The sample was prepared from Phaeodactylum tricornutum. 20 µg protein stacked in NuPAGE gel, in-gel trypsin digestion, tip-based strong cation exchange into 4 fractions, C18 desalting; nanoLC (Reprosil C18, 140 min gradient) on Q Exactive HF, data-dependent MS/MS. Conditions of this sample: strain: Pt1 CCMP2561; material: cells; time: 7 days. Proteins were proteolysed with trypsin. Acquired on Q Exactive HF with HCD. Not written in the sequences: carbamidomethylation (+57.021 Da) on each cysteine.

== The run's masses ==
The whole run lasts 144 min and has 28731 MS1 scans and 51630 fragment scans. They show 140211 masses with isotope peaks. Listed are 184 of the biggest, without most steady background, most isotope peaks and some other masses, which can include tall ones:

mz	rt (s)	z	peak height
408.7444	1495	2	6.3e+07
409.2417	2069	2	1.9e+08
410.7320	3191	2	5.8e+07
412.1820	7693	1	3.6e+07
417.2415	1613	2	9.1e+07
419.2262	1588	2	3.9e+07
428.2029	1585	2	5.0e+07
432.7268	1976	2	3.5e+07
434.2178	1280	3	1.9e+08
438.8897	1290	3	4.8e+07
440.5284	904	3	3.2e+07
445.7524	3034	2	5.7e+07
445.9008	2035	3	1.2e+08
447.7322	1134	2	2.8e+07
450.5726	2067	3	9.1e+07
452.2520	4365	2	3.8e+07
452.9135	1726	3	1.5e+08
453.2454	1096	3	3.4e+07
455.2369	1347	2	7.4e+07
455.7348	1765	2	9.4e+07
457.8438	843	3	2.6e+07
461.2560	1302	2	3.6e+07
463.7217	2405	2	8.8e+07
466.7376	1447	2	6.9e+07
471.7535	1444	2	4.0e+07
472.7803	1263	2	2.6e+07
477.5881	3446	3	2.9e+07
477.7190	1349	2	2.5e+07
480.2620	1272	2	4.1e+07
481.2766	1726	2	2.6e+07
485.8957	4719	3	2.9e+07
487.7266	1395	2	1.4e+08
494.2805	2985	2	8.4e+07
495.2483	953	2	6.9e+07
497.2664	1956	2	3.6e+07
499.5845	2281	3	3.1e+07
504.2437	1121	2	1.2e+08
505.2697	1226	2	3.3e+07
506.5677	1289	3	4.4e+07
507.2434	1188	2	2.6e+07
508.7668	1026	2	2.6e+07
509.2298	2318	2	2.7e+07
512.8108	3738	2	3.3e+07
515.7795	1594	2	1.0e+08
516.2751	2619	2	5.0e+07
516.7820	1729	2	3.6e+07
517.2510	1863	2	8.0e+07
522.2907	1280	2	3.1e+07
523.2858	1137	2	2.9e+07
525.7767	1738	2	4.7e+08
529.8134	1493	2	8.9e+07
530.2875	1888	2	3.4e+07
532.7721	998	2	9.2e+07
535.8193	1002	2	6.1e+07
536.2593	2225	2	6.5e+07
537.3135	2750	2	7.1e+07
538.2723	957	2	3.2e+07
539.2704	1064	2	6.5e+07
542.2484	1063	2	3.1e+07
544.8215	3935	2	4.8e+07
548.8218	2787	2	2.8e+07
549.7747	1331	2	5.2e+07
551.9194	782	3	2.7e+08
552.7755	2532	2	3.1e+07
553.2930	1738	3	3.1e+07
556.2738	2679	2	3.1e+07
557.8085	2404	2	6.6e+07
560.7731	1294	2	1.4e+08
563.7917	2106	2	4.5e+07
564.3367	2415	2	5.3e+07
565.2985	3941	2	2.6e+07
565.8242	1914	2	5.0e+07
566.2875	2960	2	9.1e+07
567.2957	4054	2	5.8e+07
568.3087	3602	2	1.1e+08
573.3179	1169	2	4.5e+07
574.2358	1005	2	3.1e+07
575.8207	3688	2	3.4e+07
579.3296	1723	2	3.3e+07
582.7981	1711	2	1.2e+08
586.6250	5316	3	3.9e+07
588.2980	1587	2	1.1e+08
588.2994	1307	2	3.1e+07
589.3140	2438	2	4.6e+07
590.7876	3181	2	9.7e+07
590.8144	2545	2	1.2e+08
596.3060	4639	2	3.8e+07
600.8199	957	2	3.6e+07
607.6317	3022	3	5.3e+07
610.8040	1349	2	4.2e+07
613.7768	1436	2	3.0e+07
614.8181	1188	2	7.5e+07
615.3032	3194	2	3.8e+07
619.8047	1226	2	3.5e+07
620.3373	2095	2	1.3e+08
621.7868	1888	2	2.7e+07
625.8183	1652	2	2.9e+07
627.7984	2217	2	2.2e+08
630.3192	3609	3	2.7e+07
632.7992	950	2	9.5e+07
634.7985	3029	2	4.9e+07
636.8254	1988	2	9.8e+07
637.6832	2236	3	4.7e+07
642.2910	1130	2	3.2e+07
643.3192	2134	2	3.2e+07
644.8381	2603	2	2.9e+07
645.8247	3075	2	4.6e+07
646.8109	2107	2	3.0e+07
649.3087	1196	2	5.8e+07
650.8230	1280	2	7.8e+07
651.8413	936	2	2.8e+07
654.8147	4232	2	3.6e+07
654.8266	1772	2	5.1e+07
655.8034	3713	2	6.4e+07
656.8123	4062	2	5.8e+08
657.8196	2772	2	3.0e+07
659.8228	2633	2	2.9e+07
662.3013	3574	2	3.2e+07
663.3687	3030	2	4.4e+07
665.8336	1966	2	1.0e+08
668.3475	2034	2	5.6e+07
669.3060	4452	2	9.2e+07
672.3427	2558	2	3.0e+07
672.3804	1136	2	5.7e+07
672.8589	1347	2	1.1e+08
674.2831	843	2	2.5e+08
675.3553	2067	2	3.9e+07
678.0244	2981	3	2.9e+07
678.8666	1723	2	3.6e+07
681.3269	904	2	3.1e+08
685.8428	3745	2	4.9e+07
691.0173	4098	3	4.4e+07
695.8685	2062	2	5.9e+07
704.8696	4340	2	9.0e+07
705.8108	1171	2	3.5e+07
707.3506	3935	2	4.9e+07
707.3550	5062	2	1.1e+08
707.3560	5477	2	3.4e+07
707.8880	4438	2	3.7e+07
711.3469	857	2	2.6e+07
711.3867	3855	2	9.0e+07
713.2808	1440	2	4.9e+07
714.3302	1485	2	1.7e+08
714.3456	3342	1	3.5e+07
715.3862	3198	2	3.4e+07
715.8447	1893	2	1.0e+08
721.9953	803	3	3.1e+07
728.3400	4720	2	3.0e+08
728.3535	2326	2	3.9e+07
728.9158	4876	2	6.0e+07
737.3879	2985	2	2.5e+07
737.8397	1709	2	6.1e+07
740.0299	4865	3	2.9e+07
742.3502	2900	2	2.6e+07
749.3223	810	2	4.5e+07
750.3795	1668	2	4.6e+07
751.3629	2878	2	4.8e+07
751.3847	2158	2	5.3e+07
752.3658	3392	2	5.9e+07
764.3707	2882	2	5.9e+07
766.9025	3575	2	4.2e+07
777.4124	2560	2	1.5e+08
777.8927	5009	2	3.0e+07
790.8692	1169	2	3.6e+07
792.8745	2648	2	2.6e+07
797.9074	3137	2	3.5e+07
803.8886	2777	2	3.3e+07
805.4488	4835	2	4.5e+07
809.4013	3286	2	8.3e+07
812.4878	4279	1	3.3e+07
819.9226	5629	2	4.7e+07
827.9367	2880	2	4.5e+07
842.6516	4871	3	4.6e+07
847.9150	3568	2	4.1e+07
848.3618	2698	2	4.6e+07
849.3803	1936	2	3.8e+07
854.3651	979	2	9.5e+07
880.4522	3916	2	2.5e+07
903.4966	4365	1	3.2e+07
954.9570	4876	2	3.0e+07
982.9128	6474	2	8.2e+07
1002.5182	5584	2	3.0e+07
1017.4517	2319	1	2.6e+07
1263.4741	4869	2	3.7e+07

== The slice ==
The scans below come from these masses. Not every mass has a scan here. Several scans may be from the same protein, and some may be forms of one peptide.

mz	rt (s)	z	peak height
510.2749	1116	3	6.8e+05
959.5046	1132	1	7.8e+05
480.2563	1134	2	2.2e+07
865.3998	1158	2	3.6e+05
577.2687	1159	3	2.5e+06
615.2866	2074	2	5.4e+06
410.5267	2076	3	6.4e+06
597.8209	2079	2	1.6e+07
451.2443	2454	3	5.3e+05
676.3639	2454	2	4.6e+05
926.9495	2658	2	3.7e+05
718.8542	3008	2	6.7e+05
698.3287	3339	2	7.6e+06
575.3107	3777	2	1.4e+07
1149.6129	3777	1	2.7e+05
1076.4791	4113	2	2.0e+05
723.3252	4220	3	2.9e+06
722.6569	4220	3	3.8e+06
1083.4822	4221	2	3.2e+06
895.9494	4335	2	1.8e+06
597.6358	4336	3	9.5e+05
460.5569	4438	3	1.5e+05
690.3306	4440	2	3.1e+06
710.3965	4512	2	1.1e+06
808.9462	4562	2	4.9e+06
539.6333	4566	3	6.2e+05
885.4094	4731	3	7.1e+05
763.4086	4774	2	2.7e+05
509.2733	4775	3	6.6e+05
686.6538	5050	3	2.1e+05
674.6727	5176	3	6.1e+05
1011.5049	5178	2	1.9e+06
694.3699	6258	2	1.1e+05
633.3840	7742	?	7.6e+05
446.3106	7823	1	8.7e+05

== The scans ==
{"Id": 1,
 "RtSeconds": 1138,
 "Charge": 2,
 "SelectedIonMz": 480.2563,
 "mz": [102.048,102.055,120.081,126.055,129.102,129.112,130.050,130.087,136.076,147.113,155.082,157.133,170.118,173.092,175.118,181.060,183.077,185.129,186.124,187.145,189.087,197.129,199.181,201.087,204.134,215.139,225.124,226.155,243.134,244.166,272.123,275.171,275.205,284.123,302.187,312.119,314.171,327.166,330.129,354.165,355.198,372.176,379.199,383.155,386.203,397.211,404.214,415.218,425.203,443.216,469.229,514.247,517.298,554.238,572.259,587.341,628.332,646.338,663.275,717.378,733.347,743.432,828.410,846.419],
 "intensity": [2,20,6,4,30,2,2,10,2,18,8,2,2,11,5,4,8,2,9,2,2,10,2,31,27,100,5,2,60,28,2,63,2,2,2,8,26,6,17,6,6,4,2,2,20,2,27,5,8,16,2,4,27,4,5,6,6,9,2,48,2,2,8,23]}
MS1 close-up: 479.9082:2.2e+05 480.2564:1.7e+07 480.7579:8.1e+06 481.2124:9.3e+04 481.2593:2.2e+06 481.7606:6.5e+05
Identified fragments: 147.11: y1 +K; 204.13: y2 +G; 275.17: y3 +A; 404.21: y4 +E; 517.30: y5 +L; 646.34: y6 +E; 717.38: y7 +A; 846.42: y8 +E; 243.13: b2 +IE; 314.17: b3 +A; 443.22: b4 +E; 129.10: y1-H2O; 130.09: y1-NH3; 186.12: y2-H2O; 386.20: y4-H2O; 628.33: y6-H2O; 828.41: y8-H2O; 225.12: b2-H2O; 425.20: b4-H2O; 215.14: a2; 415.22: a4; 173.09: int EA-CO; 183.08: int EA-H2O; 201.09: int EA; 312.12: int EAE-H2O; 330.13: int EAE; 354.17: int ELE-H2O; 372.18: int ELE; 102.06: immonium E
Possible peptides: {"IEAELEAGK": 0.99}
Protein: phosphopyruvate hydratase (PHATRDRAFT_56468, B7GEF2)

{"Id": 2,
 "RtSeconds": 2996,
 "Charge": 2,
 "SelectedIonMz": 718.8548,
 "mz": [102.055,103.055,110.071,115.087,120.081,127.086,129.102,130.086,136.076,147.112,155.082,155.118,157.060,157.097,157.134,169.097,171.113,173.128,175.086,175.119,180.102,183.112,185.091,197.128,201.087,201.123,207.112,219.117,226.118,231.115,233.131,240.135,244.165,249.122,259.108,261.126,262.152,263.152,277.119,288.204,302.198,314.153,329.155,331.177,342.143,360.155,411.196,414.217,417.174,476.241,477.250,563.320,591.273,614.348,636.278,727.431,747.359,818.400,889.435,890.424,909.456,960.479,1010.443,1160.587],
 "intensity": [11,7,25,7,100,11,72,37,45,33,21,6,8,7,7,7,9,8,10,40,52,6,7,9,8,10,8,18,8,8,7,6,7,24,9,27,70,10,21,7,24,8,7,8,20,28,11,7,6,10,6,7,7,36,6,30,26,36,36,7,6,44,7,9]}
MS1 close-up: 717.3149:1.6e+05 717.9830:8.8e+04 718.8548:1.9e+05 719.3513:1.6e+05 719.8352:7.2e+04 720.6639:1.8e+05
Identified fragments: 175.12: y1 +R; 262.15: y2 +S; 476.24: y4 +VD; 591.27: y5 +D; 818.40: y8 +AGV; 889.44: y9 +A; 960.48: y10 +A; 1160.59: y12 +TV; 277.12: b2 +EF; 747.36: b8; 259.11: b2-H2O; 360.16: b3-H2O; 102.06: a1; 249.12: a2; 120.08: immonium F
Possible peptides: {"EFTVAAAGVDVDSR": 0.99}
Protein: Beta-glucosidase (PTTT1_LOCUS11397, A0A8J9S507)

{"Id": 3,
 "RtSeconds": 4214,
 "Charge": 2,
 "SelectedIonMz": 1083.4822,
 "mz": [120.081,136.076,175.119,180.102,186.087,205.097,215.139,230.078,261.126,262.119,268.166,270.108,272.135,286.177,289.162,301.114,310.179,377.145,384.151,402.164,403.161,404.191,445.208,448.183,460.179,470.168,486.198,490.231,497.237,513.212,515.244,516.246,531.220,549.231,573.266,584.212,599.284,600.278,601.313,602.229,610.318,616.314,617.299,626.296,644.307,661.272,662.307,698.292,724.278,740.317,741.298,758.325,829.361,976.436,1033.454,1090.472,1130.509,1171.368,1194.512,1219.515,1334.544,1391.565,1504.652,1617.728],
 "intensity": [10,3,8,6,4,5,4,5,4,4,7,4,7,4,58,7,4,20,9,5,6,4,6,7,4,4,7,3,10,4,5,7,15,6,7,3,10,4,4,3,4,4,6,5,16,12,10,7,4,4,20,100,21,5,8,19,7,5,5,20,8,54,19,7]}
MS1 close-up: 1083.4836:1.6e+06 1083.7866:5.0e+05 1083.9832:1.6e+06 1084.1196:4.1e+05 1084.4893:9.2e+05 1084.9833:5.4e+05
Identified fragments: 175.12: y1 +R; 289.16: y2 +N; 404.19: y3 +D; 661.27: y5 +PC; 758.33: y6 +P; 829.36: y7 +A; 976.44: y8 +F; 1033.45: y9 +G; 1090.47: y10 +G; 1219.52: y11 +E; 1334.54: y12 +D; 1391.57: y13 +G; 1504.65: y14 +I; 1617.73: y15 +L; 205.10: b2 +FG; 262.12: b3 +G; 377.15: b4 +D; 448.18: b5 +A; 549.23: b6 +T; 272.14: y2-NH3; 740.32: y6-H2O; 741.30: y6-NH3; 531.22: b6-H2O; 644.31: b7-H2O; 215.14: int TL; 230.08: int DN; 268.17: int ATL-H2O; 286.18: int ATL; 301.11: int GGDA; 470.17: int PPCD; 584.21: int PPCDN; 120.08: immonium F
Possible peptides: {"FGGDATLIGDEGGFAPPCDNR": 0.99}
Protein: phosphopyruvate hydratase (PHATRDRAFT_56468, B7GEF2)

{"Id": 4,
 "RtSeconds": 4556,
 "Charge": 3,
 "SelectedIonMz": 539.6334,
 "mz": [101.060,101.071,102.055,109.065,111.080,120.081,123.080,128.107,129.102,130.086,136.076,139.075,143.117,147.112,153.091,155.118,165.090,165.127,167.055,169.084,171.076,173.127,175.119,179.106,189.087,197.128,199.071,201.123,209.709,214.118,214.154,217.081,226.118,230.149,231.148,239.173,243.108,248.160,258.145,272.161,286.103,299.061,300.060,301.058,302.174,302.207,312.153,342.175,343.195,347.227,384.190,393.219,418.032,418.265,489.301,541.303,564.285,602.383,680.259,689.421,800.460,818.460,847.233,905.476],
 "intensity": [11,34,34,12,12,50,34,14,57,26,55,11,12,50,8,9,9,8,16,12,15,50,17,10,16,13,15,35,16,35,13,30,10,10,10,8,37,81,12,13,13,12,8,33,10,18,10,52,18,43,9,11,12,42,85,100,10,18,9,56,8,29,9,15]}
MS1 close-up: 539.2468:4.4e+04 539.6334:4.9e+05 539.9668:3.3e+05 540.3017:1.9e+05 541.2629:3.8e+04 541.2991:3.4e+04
Identified fragments: 147.11: y1 +K; 248.16: y2 +T; 347.23: y3 +V; 418.27: y4 +A; 489.30: y5 +A; 602.38: y6 +I; 689.42: y7 +S; 818.46: y8 +E; 214.12: b2 +VN; 342.18: b3 +Q; 129.10: y1-H2O; 130.09: y1-NH3; 230.15: y2-H2O; 201.12: y4-NH3²⁺; 258.15: int IGS; 272.16: int SIA; 343.20: int SIAA; 101.07: immonium Q; 102.06: immonium E
Possible peptides: {"VNQIGSISESIAAVTK": 0.99}
Protein: phosphopyruvate hydratase (PHATRDRAFT_56468, B7GEF2)

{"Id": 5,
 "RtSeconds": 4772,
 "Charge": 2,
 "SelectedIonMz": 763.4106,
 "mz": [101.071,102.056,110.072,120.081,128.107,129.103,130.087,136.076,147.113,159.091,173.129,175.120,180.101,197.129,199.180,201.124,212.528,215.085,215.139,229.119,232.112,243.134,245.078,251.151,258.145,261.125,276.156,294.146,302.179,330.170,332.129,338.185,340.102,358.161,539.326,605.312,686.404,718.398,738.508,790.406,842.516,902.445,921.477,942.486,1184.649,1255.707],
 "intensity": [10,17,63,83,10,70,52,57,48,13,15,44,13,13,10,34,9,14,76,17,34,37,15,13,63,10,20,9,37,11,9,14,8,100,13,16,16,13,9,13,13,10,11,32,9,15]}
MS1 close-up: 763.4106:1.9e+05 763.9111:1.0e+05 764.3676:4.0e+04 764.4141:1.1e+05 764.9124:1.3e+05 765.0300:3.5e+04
Identified fragments: 147.11: y1 +K; 276.16: y2 +E; 605.31: y5 +TLD; 718.40: y6 +L; 942.49: y8 +SH; 243.13: b2 +LE; 358.16: b3 +D; 129.10: y1-H2O; 130.09: y1-NH3; 258.15: y2-H2O; 790.41: b7-H2O; 215.14: a2; 330.17: a3; 173.13: int LS-CO; 201.12: int LS; 229.12: int DL; 245.08: int ED; 251.15: int HL; 338.19: int LSH; 102.06: immonium E; 110.07: immonium H
Possible peptides: {"LEDLLSHLTLDEK": 0.99}
Protein: Beta-glucosidase (PTTT1_LOCUS11397, A0A8J9S507)

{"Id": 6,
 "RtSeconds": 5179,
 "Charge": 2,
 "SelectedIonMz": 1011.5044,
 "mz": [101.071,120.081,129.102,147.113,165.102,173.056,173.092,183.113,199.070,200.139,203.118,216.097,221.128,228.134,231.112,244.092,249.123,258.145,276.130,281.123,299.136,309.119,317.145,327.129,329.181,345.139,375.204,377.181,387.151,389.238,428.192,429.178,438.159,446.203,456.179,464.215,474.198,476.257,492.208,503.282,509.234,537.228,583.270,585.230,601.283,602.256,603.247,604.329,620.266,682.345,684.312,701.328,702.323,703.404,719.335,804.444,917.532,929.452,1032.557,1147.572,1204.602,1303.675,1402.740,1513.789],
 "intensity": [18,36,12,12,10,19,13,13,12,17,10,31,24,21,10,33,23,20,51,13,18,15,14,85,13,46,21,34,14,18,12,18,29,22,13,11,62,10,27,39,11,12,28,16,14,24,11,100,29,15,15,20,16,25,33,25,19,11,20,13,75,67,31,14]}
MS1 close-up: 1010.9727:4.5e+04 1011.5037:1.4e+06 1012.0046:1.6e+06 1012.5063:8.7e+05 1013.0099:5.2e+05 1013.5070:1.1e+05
Identified fragments: 147.11: y1 +K; 389.24: y3 +IE; 503.28: y4 +N; 604.33: y5 +T; 703.40: y6 +V; 804.44: y7 +T; 917.53: y8 +L; 1032.56: y9 +D; 1147.57: y10 +D; 1204.60: y11 +G; 1303.68: y12 +V; 1402.74: y13 +V; 173.06: b2 +N(+0.98)G; 244.09: b3 +A; 345.14: b4 +T; 492.21: b5 +F; 620.27: b6 +Q; 719.34: b7 +V; 129.10: y1-H2O; 258.15: y2-H2O; 327.13: b4-H2O; 474.20: b5-H2O; 602.26: b6-H2O; 701.33: b7-H2O; 216.10: a3; 317.15: a4; 464.22: a5; 173.09: int AT; 200.14: int QV-CO; 221.13: int TF-CO; 228.13: int QV; 231.11: int TF-H2O; 249.12: int TF; 329.18: int TNI; 375.20: int FQV; 377.18: int TFQ; 387.15: int VGDD; 101.07: immonium Q; 120.08: immonium F
Possible peptides: {"N(+0.98)GATFQVVGDDLTVTNIEK": 0.99}
Protein: phosphopyruvate hydratase (PHATRDRAFT_56468, B7GEF2)

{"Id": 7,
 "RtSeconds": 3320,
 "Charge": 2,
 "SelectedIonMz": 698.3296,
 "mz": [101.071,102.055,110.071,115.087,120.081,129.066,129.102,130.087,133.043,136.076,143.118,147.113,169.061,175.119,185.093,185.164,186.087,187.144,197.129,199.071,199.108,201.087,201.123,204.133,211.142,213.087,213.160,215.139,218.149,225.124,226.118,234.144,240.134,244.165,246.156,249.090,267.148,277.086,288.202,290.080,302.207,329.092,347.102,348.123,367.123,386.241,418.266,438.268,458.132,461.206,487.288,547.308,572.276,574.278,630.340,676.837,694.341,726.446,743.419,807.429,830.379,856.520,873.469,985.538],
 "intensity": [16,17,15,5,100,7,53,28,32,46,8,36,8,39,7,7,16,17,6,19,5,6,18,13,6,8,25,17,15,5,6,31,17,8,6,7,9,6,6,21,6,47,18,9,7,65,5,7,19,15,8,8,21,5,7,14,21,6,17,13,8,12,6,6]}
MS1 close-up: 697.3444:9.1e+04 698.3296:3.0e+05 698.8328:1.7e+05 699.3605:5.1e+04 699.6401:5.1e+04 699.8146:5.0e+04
Identified fragments: 147.11: y1 +K; 234.14: y2 +S; 418.27: y4 +AI; 547.31: y5 +E; 694.34: y6 +M(+15.99); 807.43: y7 +I; 347.10: b3 +EGC; 129.10: y1-H2O; 130.09: y1-NH3; 856.52: y8-CH4SO; 169.06: b2-H2O; 329.09: b3-H2O; 458.13: b4-H2O; 102.06: a1; 348.12: int M(+15.99)EA; 461.21: int IM(+15.99)EA; 133.04: immonium C(cam)
Possible peptides: {"EGCELIM(+15.99)EAISK": 0.99}
Protein: phosphopyruvate hydratase (PHATRDRAFT_56468, B7GEF2)

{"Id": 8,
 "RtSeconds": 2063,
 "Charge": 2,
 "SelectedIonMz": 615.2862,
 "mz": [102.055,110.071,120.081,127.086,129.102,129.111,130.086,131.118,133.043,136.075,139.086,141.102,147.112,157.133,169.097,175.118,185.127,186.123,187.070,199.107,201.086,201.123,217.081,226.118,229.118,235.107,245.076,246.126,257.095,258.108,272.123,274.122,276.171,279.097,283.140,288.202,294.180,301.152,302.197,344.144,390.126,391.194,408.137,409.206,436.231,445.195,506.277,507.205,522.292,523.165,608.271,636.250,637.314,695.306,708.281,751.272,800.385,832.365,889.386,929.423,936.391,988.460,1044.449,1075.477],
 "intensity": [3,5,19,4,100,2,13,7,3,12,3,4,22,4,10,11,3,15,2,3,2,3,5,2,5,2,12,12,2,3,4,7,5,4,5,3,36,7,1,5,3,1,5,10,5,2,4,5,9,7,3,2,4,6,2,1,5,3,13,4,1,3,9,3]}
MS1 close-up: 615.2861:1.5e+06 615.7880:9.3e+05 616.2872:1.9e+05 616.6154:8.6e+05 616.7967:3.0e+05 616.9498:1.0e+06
Identified fragments: 147.11: y1 +K; 294.18: y2 +F; 409.21: y3 +D; 522.29: y4 +L; 637.31: y5 +D; 800.39: y6 +Y; 929.42: y7 +E; 1044.45: y8 +D; 186.12: b2 +GK; 301.15: b3 +D; 708.28: b6 +EYD; 936.39: b8 +LD; 129.10: y1-H2O; 130.09: y1-NH3; 276.17: y2-H2O; 391.19: y3-H2O; 169.10: b2-NH3; 283.14: b3-H2O; 344.14: int DLD; 390.13: int DEY-H2O; 408.14: int DEY; 507.21: int YDLD; 523.17: int DEYD; 102.06: immonium E; 120.08: immonium F; 136.08: immonium Y
Possible peptides: {"GKDEYDLDFK": 0.99}
Protein: phosphopyruvate hydratase (PHATRDRAFT_56468, B7GEF2)

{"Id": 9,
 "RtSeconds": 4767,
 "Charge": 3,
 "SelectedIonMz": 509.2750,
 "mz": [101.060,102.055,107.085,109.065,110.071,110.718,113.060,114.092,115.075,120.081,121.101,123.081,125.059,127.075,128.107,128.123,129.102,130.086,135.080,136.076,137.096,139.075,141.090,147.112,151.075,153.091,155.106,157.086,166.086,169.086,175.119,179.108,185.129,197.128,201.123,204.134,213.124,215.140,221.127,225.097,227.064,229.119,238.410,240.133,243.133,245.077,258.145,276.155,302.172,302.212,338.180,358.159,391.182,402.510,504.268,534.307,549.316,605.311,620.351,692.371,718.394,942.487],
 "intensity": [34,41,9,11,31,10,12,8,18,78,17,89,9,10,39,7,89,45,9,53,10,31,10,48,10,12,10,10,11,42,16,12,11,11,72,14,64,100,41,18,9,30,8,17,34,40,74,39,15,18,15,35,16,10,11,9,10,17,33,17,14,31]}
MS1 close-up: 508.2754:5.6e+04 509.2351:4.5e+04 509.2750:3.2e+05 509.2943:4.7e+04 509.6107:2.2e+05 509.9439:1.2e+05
Same neutral mass as scan 5, at another charge and at about the same time. Shared peaks include scan 5's b2, b3, y1, y2, y5, y6 and y8.
Identified fragments: 147.11: y1 +K; 276.16: y2 +E; 391.18: y3 +D; 504.27: y4 +L; 605.31: y5 +T; 718.39: y6 +L; 942.49: y8 +SH; 243.13: b2 +LE; 358.16: b3 +D; 129.10: y1-H2O; 130.09: y1-NH3; 258.15: y2-H2O; 215.14: a2; 338.18: int LSH; 102.06: immonium E; 110.07: immonium H
Possible peptides: {"LEDLLSHLTLDEK": 0.99}
Protein: Beta-glucosidase (PTTT1_LOCUS11397, A0A8J9S507)

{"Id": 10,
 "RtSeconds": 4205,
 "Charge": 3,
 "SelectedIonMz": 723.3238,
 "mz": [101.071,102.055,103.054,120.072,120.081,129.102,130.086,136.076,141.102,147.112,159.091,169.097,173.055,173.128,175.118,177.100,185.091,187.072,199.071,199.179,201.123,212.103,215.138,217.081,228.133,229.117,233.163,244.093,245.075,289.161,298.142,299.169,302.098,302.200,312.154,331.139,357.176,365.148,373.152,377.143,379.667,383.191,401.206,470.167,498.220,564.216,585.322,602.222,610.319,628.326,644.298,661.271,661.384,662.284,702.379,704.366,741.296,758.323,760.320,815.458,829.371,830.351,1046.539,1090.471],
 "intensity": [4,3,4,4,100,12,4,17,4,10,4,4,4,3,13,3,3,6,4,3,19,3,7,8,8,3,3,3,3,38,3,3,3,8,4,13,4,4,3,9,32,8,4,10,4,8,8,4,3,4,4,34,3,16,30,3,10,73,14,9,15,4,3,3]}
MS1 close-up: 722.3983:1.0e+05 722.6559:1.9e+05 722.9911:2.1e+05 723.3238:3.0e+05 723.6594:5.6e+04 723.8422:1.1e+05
Identified fragments: 175.12: y1 +R; 289.16: y2 +N; 564.22: y4 +CD; 661.27: y5 +P; 331.14: y5²⁺; 758.32: y6 +P; 379.67: y6²⁺; 1090.47: y10; 377.14: b4; 741.30: y6-NH3; 644.30: b7-H2O; 177.10: a2; 141.10: int AP-CO; 169.10: int AP; 173.06: int GD; 187.07: int DA; 215.14: int TL; 217.08: int DE-CO; 244.09: int GDA; 245.08: int DE; 302.10: int GDE; 470.17: int PPCD; 102.06: immonium E; 120.08: immonium F
Possible peptides: {"FGGDATLIGDEGGFAPPCDNR picked at isotope +2": 0.90}
Protein: phosphopyruvate hydratase (PHATRDRAFT_56468, B7GEF2)

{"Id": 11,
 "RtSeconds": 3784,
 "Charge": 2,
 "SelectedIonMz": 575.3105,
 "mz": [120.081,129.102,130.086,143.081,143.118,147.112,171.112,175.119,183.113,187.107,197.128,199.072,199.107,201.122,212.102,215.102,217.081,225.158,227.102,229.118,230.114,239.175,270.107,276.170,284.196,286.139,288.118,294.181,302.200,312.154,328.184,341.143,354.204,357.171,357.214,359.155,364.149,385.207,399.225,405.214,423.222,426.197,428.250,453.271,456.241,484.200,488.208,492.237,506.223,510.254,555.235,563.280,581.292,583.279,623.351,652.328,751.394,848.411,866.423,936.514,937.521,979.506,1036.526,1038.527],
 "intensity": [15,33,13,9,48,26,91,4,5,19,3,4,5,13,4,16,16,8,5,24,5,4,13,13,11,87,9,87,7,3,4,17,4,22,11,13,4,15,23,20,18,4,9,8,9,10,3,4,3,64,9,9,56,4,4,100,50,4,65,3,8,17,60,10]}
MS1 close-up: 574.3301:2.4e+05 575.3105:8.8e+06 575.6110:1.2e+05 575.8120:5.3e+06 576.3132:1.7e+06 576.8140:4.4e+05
Identified fragments: 147.11: y1 +K; 294.18: y2 +F; 423.22: y3 +E; 510.25: y4 +S; 581.29: y5 +A; 652.33: y6 +A; 751.39: y7 +V; 866.42: y8 +D; 979.51: y9 +L; 1036.53: y10 +G; 171.11: b2 +IG; 284.20: b3 +L; 399.23: b4 +D; 129.10: y1-H2O; 130.09: y1-NH3; 276.17: y2-H2O; 405.21: y3-H2O; 563.28: y5-H2O; 848.41: y8-H2O; 143.12: a2; 143.08: int AA; 187.11: int DV-CO; 199.07: int SE-H2O; 201.12: int LD-CO; 212.10: int AAS-H2O; 215.10: int DV; 217.08: int SE; 229.12: int LD; 230.11: int AAS; 270.11: int ASE-H2O; 286.14: int GLD; 288.12: int ASE; 328.18: int LDV; 359.16: int AASE; 364.15: int SEF; 385.21: int GLDV; 120.08: immonium F
Possible peptides: {"IGLDVAASEFK": 0.99}
Protein: phosphopyruvate hydratase (PHATRDRAFT_56468, B7GEF2)

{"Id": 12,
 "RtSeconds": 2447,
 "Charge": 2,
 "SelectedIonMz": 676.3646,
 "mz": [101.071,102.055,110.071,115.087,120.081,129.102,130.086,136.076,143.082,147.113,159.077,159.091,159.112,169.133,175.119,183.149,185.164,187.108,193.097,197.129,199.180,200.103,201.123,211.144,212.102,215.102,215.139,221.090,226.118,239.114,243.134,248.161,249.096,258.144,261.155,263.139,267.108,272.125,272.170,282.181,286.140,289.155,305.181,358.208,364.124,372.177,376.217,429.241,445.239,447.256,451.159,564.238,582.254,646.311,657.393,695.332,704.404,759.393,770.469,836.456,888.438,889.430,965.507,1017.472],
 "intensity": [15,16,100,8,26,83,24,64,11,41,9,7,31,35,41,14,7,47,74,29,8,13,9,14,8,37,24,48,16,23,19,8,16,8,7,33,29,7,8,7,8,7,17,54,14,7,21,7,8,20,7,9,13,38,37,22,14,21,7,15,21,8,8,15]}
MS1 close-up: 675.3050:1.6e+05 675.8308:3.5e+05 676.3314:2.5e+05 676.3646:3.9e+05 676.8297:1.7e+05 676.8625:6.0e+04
Identified fragments: 147.11: y1 +K; 248.16: y2 +T; 305.18: y3 +G; 376.22: y4 +A; 447.26: y5 +A; 657.39: y7 +PI; 770.47: y8 +L; 267.11: b2 +HE; 582.25: b5 +DSI; 695.33: b6 +L; 129.10: y1-H2O; 130.09: y1-NH3; 358.21: y4-H2O; 429.24: y5-H2O; 249.10: b2-H2O; 364.12: b3-H2O; 451.16: b4-H2O; 564.24: b5-H2O; 239.11: a2; 200.10: int AAG; 282.18: int PIA; 102.06: immonium E; 110.07: immonium H
Possible peptides: {"HEDSILPIAAGTK": 0.99}
Protein: Beta-glucosidase (PTTT1_LOCUS11397, A0A8J9S507)

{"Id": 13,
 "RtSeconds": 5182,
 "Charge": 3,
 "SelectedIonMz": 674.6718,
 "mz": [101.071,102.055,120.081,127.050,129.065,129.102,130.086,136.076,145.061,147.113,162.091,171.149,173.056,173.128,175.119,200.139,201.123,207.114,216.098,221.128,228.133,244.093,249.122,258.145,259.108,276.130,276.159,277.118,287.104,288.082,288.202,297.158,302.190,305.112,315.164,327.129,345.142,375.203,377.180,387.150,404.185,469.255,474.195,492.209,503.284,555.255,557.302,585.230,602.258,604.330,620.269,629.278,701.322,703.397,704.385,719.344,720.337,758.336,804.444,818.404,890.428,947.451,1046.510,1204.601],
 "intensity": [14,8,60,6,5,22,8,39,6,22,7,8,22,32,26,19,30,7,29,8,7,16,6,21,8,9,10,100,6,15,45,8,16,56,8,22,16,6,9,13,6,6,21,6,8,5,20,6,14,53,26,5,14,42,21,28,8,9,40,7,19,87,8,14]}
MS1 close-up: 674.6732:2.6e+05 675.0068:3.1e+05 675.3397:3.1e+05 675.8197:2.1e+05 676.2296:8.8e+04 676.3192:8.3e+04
Same neutral mass as scan 6, in a different charge state and at about the same time. The peaks in common include scan 6's b6, b7, y1, y4, y5, y6, y7 and y11.
Identified fragments: 147.11: y1 +K; 276.16: y2 +E; 503.28: y4 +NI; 604.33: y5 +T; 703.40: y6 +V; 804.44: y7 +T; 1204.60: y11; 173.06: b2 +N(+0.98)G; 244.09: b3 +A; 345.14: b4 +T; 492.21: b5 +F; 620.27: b6 +Q; 719.34: b7 +V; 818.40: b8 +V; 129.10: y1-H2O; 130.09: y1-NH3; 258.15: y2-H2O; 327.13: b4-H2O; 474.20: b5-H2O; 602.26: b6-H2O; 701.32: b7-H2O; 145.06: a2; 216.10: a3; 129.07: int GA; 173.13: int TV-CO; 200.14: int QV-CO; 201.12: int TV; 221.13: int TF-CO; 228.13: int QV; 249.12: int TF; 288.08: int GDD; 297.16: int VTN-H2O; 315.16: int VTN; 375.20: int FQV; 377.18: int TFQ; 387.15: int VGDD; 101.07: immonium Q; 102.06: immonium E; 120.08: immonium F
Possible peptides: {"N(+0.98)GATFQVVGDDLTVTNIEK": 0.99}
Protein: phosphopyruvate hydratase (PHATRDRAFT_56468, B7GEF2)

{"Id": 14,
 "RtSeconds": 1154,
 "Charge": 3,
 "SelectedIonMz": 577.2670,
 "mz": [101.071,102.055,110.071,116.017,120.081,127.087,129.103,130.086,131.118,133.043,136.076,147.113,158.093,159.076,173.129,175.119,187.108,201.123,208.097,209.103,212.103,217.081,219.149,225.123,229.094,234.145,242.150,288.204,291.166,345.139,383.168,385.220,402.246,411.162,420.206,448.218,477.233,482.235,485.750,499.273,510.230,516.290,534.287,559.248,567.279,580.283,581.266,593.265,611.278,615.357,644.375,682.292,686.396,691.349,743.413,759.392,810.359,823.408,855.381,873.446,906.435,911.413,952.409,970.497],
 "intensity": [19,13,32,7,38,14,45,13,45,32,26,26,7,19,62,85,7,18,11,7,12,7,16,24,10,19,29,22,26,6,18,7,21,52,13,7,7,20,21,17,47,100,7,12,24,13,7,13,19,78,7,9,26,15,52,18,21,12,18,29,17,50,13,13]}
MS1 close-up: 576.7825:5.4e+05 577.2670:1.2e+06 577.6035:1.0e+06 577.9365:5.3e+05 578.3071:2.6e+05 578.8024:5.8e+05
Identified fragments: 175.12: y1 +R; 288.20: y2 +L; 402.25: y3 +N; 516.29: y4 +N; 615.36: y5 +V; 686.40: y6 +A; 743.41: y7 +G; 411.16: b4; 510.23: b5 +V; 611.28: b6 +T; 158.09: y1-NH3; 385.22: y3-NH3; 593.27: b6-H2O; 383.17: a4; 482.24: a5; 110.07: immonium H; 133.04: immonium C(cam)
Possible peptides: {"SDAHVTTDCGAVNNLR": 0.99}
Protein: Beta-glucosidase (PTTT1_LOCUS11397, A0A8J9S507)

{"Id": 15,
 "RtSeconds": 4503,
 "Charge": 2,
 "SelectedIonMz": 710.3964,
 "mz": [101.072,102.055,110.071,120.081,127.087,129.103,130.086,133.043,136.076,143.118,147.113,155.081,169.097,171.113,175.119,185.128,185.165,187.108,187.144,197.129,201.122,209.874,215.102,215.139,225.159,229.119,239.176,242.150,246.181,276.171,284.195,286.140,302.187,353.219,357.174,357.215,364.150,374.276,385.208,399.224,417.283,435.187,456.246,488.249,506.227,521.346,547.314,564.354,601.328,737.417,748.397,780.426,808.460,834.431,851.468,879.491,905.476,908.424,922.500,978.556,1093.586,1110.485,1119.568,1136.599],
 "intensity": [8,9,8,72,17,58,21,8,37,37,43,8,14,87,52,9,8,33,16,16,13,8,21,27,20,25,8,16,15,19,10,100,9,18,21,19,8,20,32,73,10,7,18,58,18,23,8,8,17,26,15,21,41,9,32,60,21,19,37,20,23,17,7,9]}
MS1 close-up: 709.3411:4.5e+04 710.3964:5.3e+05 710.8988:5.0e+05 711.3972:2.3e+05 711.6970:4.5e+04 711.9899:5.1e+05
Compared with scan 11, this peptide measures about 270.17 Da heavier. Recurring here: scan 11's b2, b3, b4 and y1. Moved by the same mass: that scan's y2 to 564.35 (y4 here), y4 to 780.43 (y6 here), y5 to 851.47 (y7 here), y6 to 922.50 (y8 here), y8 to 1136.60 (y10 here).
Identified fragments: 147.11: y1 +K; 246.18: y2 +V; 417.28: y3 +K(+43.01); 564.35: y4 +F; 780.43: y6 +SE; 851.47: y7 +A; 922.50: y8 +A; 1136.60: y10 +DV; 171.11: b2 +IG; 284.20: b3 +L; 399.22: b4 +D; 129.10: y1-H2O; 130.09: y1-NH3; 834.43: y7-NH3; 905.48: y8-NH3; 1119.57: y10-NH3; 143.12: a2; 242.15: int VAA; 286.14: int GLD; 357.17: int DVAA; 364.15: int SEF; 385.21: int GLDV; 435.19: int ASEF; 102.06: immonium E; 120.08: immonium F
Possible peptides: {"IGLDVAASEFK(+43.01)VK": 0.80}
Protein: phosphopyruvate hydratase (PHATRDRAFT_56468, B7GEF2), if the peptide is right

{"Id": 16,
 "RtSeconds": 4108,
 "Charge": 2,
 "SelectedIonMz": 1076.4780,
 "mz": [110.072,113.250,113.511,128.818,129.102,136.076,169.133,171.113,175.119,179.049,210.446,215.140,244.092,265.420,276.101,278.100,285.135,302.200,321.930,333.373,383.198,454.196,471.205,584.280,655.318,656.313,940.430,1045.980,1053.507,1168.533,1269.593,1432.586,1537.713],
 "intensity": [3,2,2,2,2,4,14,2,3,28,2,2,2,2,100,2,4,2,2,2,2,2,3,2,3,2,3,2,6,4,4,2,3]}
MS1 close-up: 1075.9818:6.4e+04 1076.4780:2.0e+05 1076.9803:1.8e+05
Identified fragments: 179.05: y1 +C; 276.10: y2 +P; 285.14: b2 +HF; 471.21: b4 +AD; 584.28: b5 +L; 655.32: b6 +A; 940.43: b9 +GNN; 1053.51: b10 +L; 1168.53: b11 +D; 1269.59: b12 +T; 110.07: immonium H; 136.08: immonium Y
Possible peptides: {"HFADLAGNNLDTYTM(+15.99)PVPC": 0.99}
Protein: phosphopyruvate hydratase (PHATRDRAFT_56468, B7GEF2)

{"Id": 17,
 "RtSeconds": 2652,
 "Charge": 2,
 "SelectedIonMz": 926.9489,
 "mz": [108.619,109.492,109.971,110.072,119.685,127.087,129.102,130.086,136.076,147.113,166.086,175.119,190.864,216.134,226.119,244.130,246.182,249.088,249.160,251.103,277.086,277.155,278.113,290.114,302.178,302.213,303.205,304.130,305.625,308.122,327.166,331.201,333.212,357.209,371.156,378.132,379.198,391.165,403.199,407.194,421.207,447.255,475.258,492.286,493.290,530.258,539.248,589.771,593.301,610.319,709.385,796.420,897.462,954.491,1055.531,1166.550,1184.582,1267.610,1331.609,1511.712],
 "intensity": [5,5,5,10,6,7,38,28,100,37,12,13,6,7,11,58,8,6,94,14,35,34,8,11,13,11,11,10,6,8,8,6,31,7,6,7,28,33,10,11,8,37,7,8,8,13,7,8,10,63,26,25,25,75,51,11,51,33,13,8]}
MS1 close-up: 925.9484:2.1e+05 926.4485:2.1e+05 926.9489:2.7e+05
Identified fragments: none
Possible peptides: no reliable match
Part of the spectrum fits: IYSGVM(+15.99)ETGTSVYNSVK (2+), giving 147.11: y1; 246.18: y2; 277.16: b2; 333.21: y3; 421.21: b4; 447.26: y4; 610.32: y5; 709.39: y6; 796.42: y7; 897.46: y8; 954.49: y9; 1055.53: y10; 1184.58: y11; 1331.61: y12

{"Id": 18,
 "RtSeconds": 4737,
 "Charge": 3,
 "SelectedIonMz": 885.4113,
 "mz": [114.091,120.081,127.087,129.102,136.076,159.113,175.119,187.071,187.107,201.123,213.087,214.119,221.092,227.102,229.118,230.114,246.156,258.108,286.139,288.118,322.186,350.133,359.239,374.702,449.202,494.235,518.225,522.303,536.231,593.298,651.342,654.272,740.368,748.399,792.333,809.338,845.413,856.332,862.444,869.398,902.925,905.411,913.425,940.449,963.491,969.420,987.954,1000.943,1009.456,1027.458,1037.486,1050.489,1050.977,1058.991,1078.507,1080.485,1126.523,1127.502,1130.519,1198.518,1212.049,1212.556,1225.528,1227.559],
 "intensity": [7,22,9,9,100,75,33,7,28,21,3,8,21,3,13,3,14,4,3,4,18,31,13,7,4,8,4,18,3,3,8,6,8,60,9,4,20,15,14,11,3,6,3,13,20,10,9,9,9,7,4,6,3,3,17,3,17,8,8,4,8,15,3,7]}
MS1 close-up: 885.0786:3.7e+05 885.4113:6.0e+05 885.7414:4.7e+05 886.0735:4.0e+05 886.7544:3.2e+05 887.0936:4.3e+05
Identified fragments: none
Possible peptides: no peptide assigned

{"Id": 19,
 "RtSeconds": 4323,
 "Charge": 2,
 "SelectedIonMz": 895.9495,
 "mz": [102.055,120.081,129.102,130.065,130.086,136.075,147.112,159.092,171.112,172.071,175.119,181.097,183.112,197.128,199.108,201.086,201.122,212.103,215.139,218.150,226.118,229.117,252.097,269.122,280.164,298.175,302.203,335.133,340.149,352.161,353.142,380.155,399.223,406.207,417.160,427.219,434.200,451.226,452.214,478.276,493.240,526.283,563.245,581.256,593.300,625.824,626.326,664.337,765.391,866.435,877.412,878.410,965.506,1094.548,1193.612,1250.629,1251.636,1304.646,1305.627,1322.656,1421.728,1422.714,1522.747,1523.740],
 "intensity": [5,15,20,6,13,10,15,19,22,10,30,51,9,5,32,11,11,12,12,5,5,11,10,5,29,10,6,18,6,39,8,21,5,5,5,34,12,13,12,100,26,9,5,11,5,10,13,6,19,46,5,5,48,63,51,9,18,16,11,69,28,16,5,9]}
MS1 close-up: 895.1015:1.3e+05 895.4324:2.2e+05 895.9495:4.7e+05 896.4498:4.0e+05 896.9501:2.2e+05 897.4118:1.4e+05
Identified fragments: 175.12: y1 +R; 478.28: y4 +GVF; 593.30: y5 +D; 664.34: y6 +A; 765.39: y7 +T; 866.44: y8 +T; 965.51: y9 +V; 1094.55: y10 +E; 1193.61: y11 +V; 1322.66: y12 +E; 1421.73: y13 +V; 172.07: b2 +GN; 269.12: b3 +P; 1304.65: y12-H2O; 1305.63: y12-NH3; 252.10: b3-NH3; 352.16: b4-H2O; 353.14: b4-NH3; 451.23: b5-H2O; 452.21: b5-NH3; 581.26: b6-NH3; 171.11: int PT-CO; 181.10: int PT-H2O; 183.11: int TV-H2O; 199.11: int PT; 201.12: int TV; 212.10: int NP; 229.12: int VE; 280.16: int PTV-H2O; 298.18: int PTV; 427.22: int PTVE; 526.28: int PTVEV; 102.06: immonium E; 120.08: immonium F
Possible peptides: {"GNPTVEVEVTTADGVFR": 0.99}
Protein: phosphopyruvate hydratase (PHATRDRAFT_56468, B7GEF2)

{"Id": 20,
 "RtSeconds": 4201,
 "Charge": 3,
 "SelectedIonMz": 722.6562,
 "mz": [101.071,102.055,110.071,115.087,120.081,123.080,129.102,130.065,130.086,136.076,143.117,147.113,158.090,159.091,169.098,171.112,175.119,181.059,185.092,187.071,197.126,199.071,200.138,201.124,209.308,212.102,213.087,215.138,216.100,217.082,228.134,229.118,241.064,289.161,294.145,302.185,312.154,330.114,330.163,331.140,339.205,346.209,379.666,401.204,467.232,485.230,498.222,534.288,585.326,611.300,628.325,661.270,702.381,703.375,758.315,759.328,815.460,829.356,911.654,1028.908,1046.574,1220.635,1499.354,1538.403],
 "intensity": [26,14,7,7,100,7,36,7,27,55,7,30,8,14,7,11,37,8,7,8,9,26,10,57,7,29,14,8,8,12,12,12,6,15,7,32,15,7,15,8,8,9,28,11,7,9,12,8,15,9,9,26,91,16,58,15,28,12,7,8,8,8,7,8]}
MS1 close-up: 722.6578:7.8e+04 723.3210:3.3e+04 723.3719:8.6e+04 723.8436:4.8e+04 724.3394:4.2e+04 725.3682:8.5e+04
Same neutral mass as scan 3, in a different charge state and at about the same time. Recurring here: scan 3's y1, y2, y5, y6 and y7.
Identified fragments: 175.12: y1 +R; 289.16: y2 +N; 661.27: y5 +PCD; 331.14: y5²⁺; 758.32: y6 +P; 379.67: y6²⁺; 829.36: y7 +A; 158.09: y1-NH3; 401.20: int DATL; 102.06: immonium E; 120.08: immonium F
Possible peptides: {"FGGDATLIGDEGGFAPPCDNR": 0.90}
Protein: phosphopyruvate hydratase (PHATRDRAFT_56468, B7GEF2)

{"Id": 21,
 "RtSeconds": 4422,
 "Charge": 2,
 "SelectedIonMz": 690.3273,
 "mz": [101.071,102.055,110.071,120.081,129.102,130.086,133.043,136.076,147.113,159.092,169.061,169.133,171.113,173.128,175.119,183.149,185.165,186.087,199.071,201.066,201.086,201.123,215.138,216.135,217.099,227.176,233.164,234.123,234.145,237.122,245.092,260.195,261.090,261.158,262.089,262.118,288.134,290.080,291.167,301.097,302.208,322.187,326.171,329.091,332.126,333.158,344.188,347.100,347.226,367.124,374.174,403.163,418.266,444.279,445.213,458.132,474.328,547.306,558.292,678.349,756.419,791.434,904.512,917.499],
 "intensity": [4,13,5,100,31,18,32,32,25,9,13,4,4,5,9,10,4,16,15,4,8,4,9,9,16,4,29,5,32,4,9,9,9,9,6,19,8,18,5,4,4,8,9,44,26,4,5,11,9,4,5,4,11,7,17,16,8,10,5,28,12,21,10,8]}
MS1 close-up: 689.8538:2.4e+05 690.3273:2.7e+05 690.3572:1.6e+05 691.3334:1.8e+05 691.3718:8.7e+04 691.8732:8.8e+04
Compared with scan 7, the neutral mass is about 16.00 Da lighter. The peaks in common include scan 7's b3, y1, y2, y4 and y5. Moved by the same mass: scan 7's y6 to 678.35, y7 to 791.43.
Identified fragments: 147.11: y1 +K; 234.15: y2 +S; 347.23: y3 +I; 418.27: y4 +A; 547.31: y5 +E; 678.35: y6 +M; 791.43: y7 +I; 904.51: y8 +L; 347.10: b3 +EGC; 129.10: y1-H2O; 130.09: y1-NH3; 216.14: y2-H2O; 169.06: b2-H2O; 329.09: b3-H2O; 458.13: b4-H2O; 102.06: a1; 332.13: int MEA; 374.17: int IME; 403.16: int CEL; 445.21: int IMEA; 133.04: immonium C(cam)
Possible peptides: {"EGCELIMEAISK": 0.90}
Protein: phosphopyruvate hydratase (PHATRDRAFT_56468, B7GEF2)

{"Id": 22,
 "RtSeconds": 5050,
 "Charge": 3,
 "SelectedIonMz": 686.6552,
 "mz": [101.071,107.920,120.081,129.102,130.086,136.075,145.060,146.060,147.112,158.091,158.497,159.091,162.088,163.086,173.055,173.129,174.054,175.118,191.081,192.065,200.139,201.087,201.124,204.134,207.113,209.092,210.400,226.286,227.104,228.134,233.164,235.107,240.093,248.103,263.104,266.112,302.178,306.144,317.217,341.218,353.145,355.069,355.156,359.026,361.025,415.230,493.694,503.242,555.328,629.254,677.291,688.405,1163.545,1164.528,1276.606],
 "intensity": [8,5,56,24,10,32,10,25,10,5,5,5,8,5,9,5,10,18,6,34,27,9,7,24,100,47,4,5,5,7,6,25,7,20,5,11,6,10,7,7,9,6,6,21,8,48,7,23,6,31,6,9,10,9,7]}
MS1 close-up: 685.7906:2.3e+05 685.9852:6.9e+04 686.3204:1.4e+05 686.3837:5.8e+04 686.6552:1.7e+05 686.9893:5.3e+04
Identified fragments: 147.11: y1 +K; 204.13: y2 +G; 317.22: y3 +L; 555.33: y5 +HT; 1163.55: y10; 235.11: b2 +SF; 306.14: b3 +A; 129.10: y1-H2O; 130.09: y1-NH3; 201.12: y4-NH3²⁺; 207.11: a2; 101.07: immonium Q; 120.08: immonium F; 136.08: immonium Y
Possible peptides: {"SFAEAM(+15.99)QIGCEVYHTLGK picked at isotope +1": 0.90}
Protein: phosphopyruvate hydratase (PHATRDRAFT_56468, B7GEF2)

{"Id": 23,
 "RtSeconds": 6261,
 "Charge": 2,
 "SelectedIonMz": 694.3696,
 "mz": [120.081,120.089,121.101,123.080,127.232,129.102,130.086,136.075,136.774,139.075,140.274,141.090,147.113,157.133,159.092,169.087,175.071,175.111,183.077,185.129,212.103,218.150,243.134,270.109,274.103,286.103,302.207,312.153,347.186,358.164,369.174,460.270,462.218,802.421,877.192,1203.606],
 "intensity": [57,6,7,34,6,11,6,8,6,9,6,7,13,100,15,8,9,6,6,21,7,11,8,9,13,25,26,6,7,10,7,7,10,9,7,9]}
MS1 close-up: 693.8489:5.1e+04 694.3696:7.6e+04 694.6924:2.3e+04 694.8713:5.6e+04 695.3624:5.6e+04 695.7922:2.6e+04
Identified fragments: 147.11: y1 +K; 218.15: y2 +A; 347.19: y3 +E; 460.27: y4 +L; 1203.61: y11; 185.13: b2 +AI; 129.10: y1-H2O; 130.09: y1-NH3; 369.17: b4-H2O; 157.13: a2; 274.10: int SDA
Possible peptides: {"AISDALEDILEAK": 0.90}
Protein: Uncharacterized protein (PTTT1_LOCUS5842, A0A8J9S0F3)

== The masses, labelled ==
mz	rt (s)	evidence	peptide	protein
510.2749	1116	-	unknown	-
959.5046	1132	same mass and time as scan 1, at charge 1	IEAELEAGK	phosphopyruvate hydratase (B7GEF2)
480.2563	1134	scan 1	IEAELEAGK	phosphopyruvate hydratase (B7GEF2)
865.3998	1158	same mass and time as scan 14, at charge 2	SDAHVTTDCGAVNNLR	Beta-glucosidase (A0A8J9S507)
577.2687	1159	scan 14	SDAHVTTDCGAVNNLR	Beta-glucosidase (A0A8J9S507)
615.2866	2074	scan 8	GKDEYDLDFK	phosphopyruvate hydratase (B7GEF2)
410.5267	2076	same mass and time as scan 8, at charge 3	GKDEYDLDFK	phosphopyruvate hydratase (B7GEF2)
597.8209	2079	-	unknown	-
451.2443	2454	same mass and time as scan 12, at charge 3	HEDSILPIAAGTK	Beta-glucosidase (A0A8J9S507)
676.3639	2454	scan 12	HEDSILPIAAGTK	Beta-glucosidase (A0A8J9S507)
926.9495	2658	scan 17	unknown	-
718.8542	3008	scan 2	EFTVAAAGVDVDSR	Beta-glucosidase (A0A8J9S507)
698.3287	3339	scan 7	EGCELIM(+15.99)EAISK	phosphopyruvate hydratase (B7GEF2)
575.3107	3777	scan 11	IGLDVAASEFK	phosphopyruvate hydratase (B7GEF2)
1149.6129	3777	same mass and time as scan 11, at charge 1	IGLDVAASEFK	phosphopyruvate hydratase (B7GEF2)
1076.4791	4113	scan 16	HFADLAGNNLDTYTM(+15.99)PVPC	phosphopyruvate hydratase (B7GEF2)
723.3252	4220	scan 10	FGGDATLIGDEGGFAPPCDNR picked at isotope +2	phosphopyruvate hydratase (B7GEF2)
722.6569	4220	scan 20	FGGDATLIGDEGGFAPPCDNR	phosphopyruvate hydratase (B7GEF2)
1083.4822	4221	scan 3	FGGDATLIGDEGGFAPPCDNR	phosphopyruvate hydratase (B7GEF2)
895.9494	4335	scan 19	GNPTVEVEVTTADGVFR	phosphopyruvate hydratase (B7GEF2)
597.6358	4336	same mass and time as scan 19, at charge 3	GNPTVEVEVTTADGVFR	phosphopyruvate hydratase (B7GEF2)
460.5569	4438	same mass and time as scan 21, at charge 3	EGCELIMEAISK	phosphopyruvate hydratase (B7GEF2)
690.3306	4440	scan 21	EGCELIMEAISK	phosphopyruvate hydratase (B7GEF2)
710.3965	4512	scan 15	IGLDVAASEFK(+43.01)VK (uncertain)	phosphopyruvate hydratase (B7GEF2), if the peptide is right
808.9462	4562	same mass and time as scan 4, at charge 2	VNQIGSISESIAAVTK	phosphopyruvate hydratase (B7GEF2)
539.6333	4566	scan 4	VNQIGSISESIAAVTK	phosphopyruvate hydratase (B7GEF2)
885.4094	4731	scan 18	unknown	-
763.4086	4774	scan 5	LEDLLSHLTLDEK	Beta-glucosidase (A0A8J9S507)
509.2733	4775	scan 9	LEDLLSHLTLDEK	Beta-glucosidase (A0A8J9S507)
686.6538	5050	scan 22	SFAEAM(+15.99)QIGCEVYHTLGK picked at isotope +1	phosphopyruvate hydratase (B7GEF2)
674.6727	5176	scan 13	N(+0.98)GATFQVVGDDLTVTNIEK	phosphopyruvate hydratase (B7GEF2)
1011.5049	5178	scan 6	N(+0.98)GATFQVVGDDLTVTNIEK	phosphopyruvate hydratase (B7GEF2)
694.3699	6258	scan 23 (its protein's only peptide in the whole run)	AISDALEDILEAK	Uncharacterized protein (A0A8J9S0F3) (rests on one peptide)
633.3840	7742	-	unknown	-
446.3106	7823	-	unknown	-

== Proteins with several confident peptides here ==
- Scans 1, 3, 4, 6, 7, 8, 10, 11, 13, 16, 19, 20, 21 and 22: 10 peptides of phosphopyruvate hydratase (PHATRDRAFT_56468, B7GEF2). These scans cover residues 63-79, 177-195, 223-240, 246-278, 287-297, 300-309, 355-373, 390-405 and 459-467 of its 483 residues. Scan 15 may belong here too.
- Scans 2, 5, 9, 12 and 14: 4 peptides of Beta-glucosidase (PTTT1_LOCUS11397, A0A8J9S507). These scans cover residues 83-95, 323-338, 441-453 and 499-512 of its 656 residues.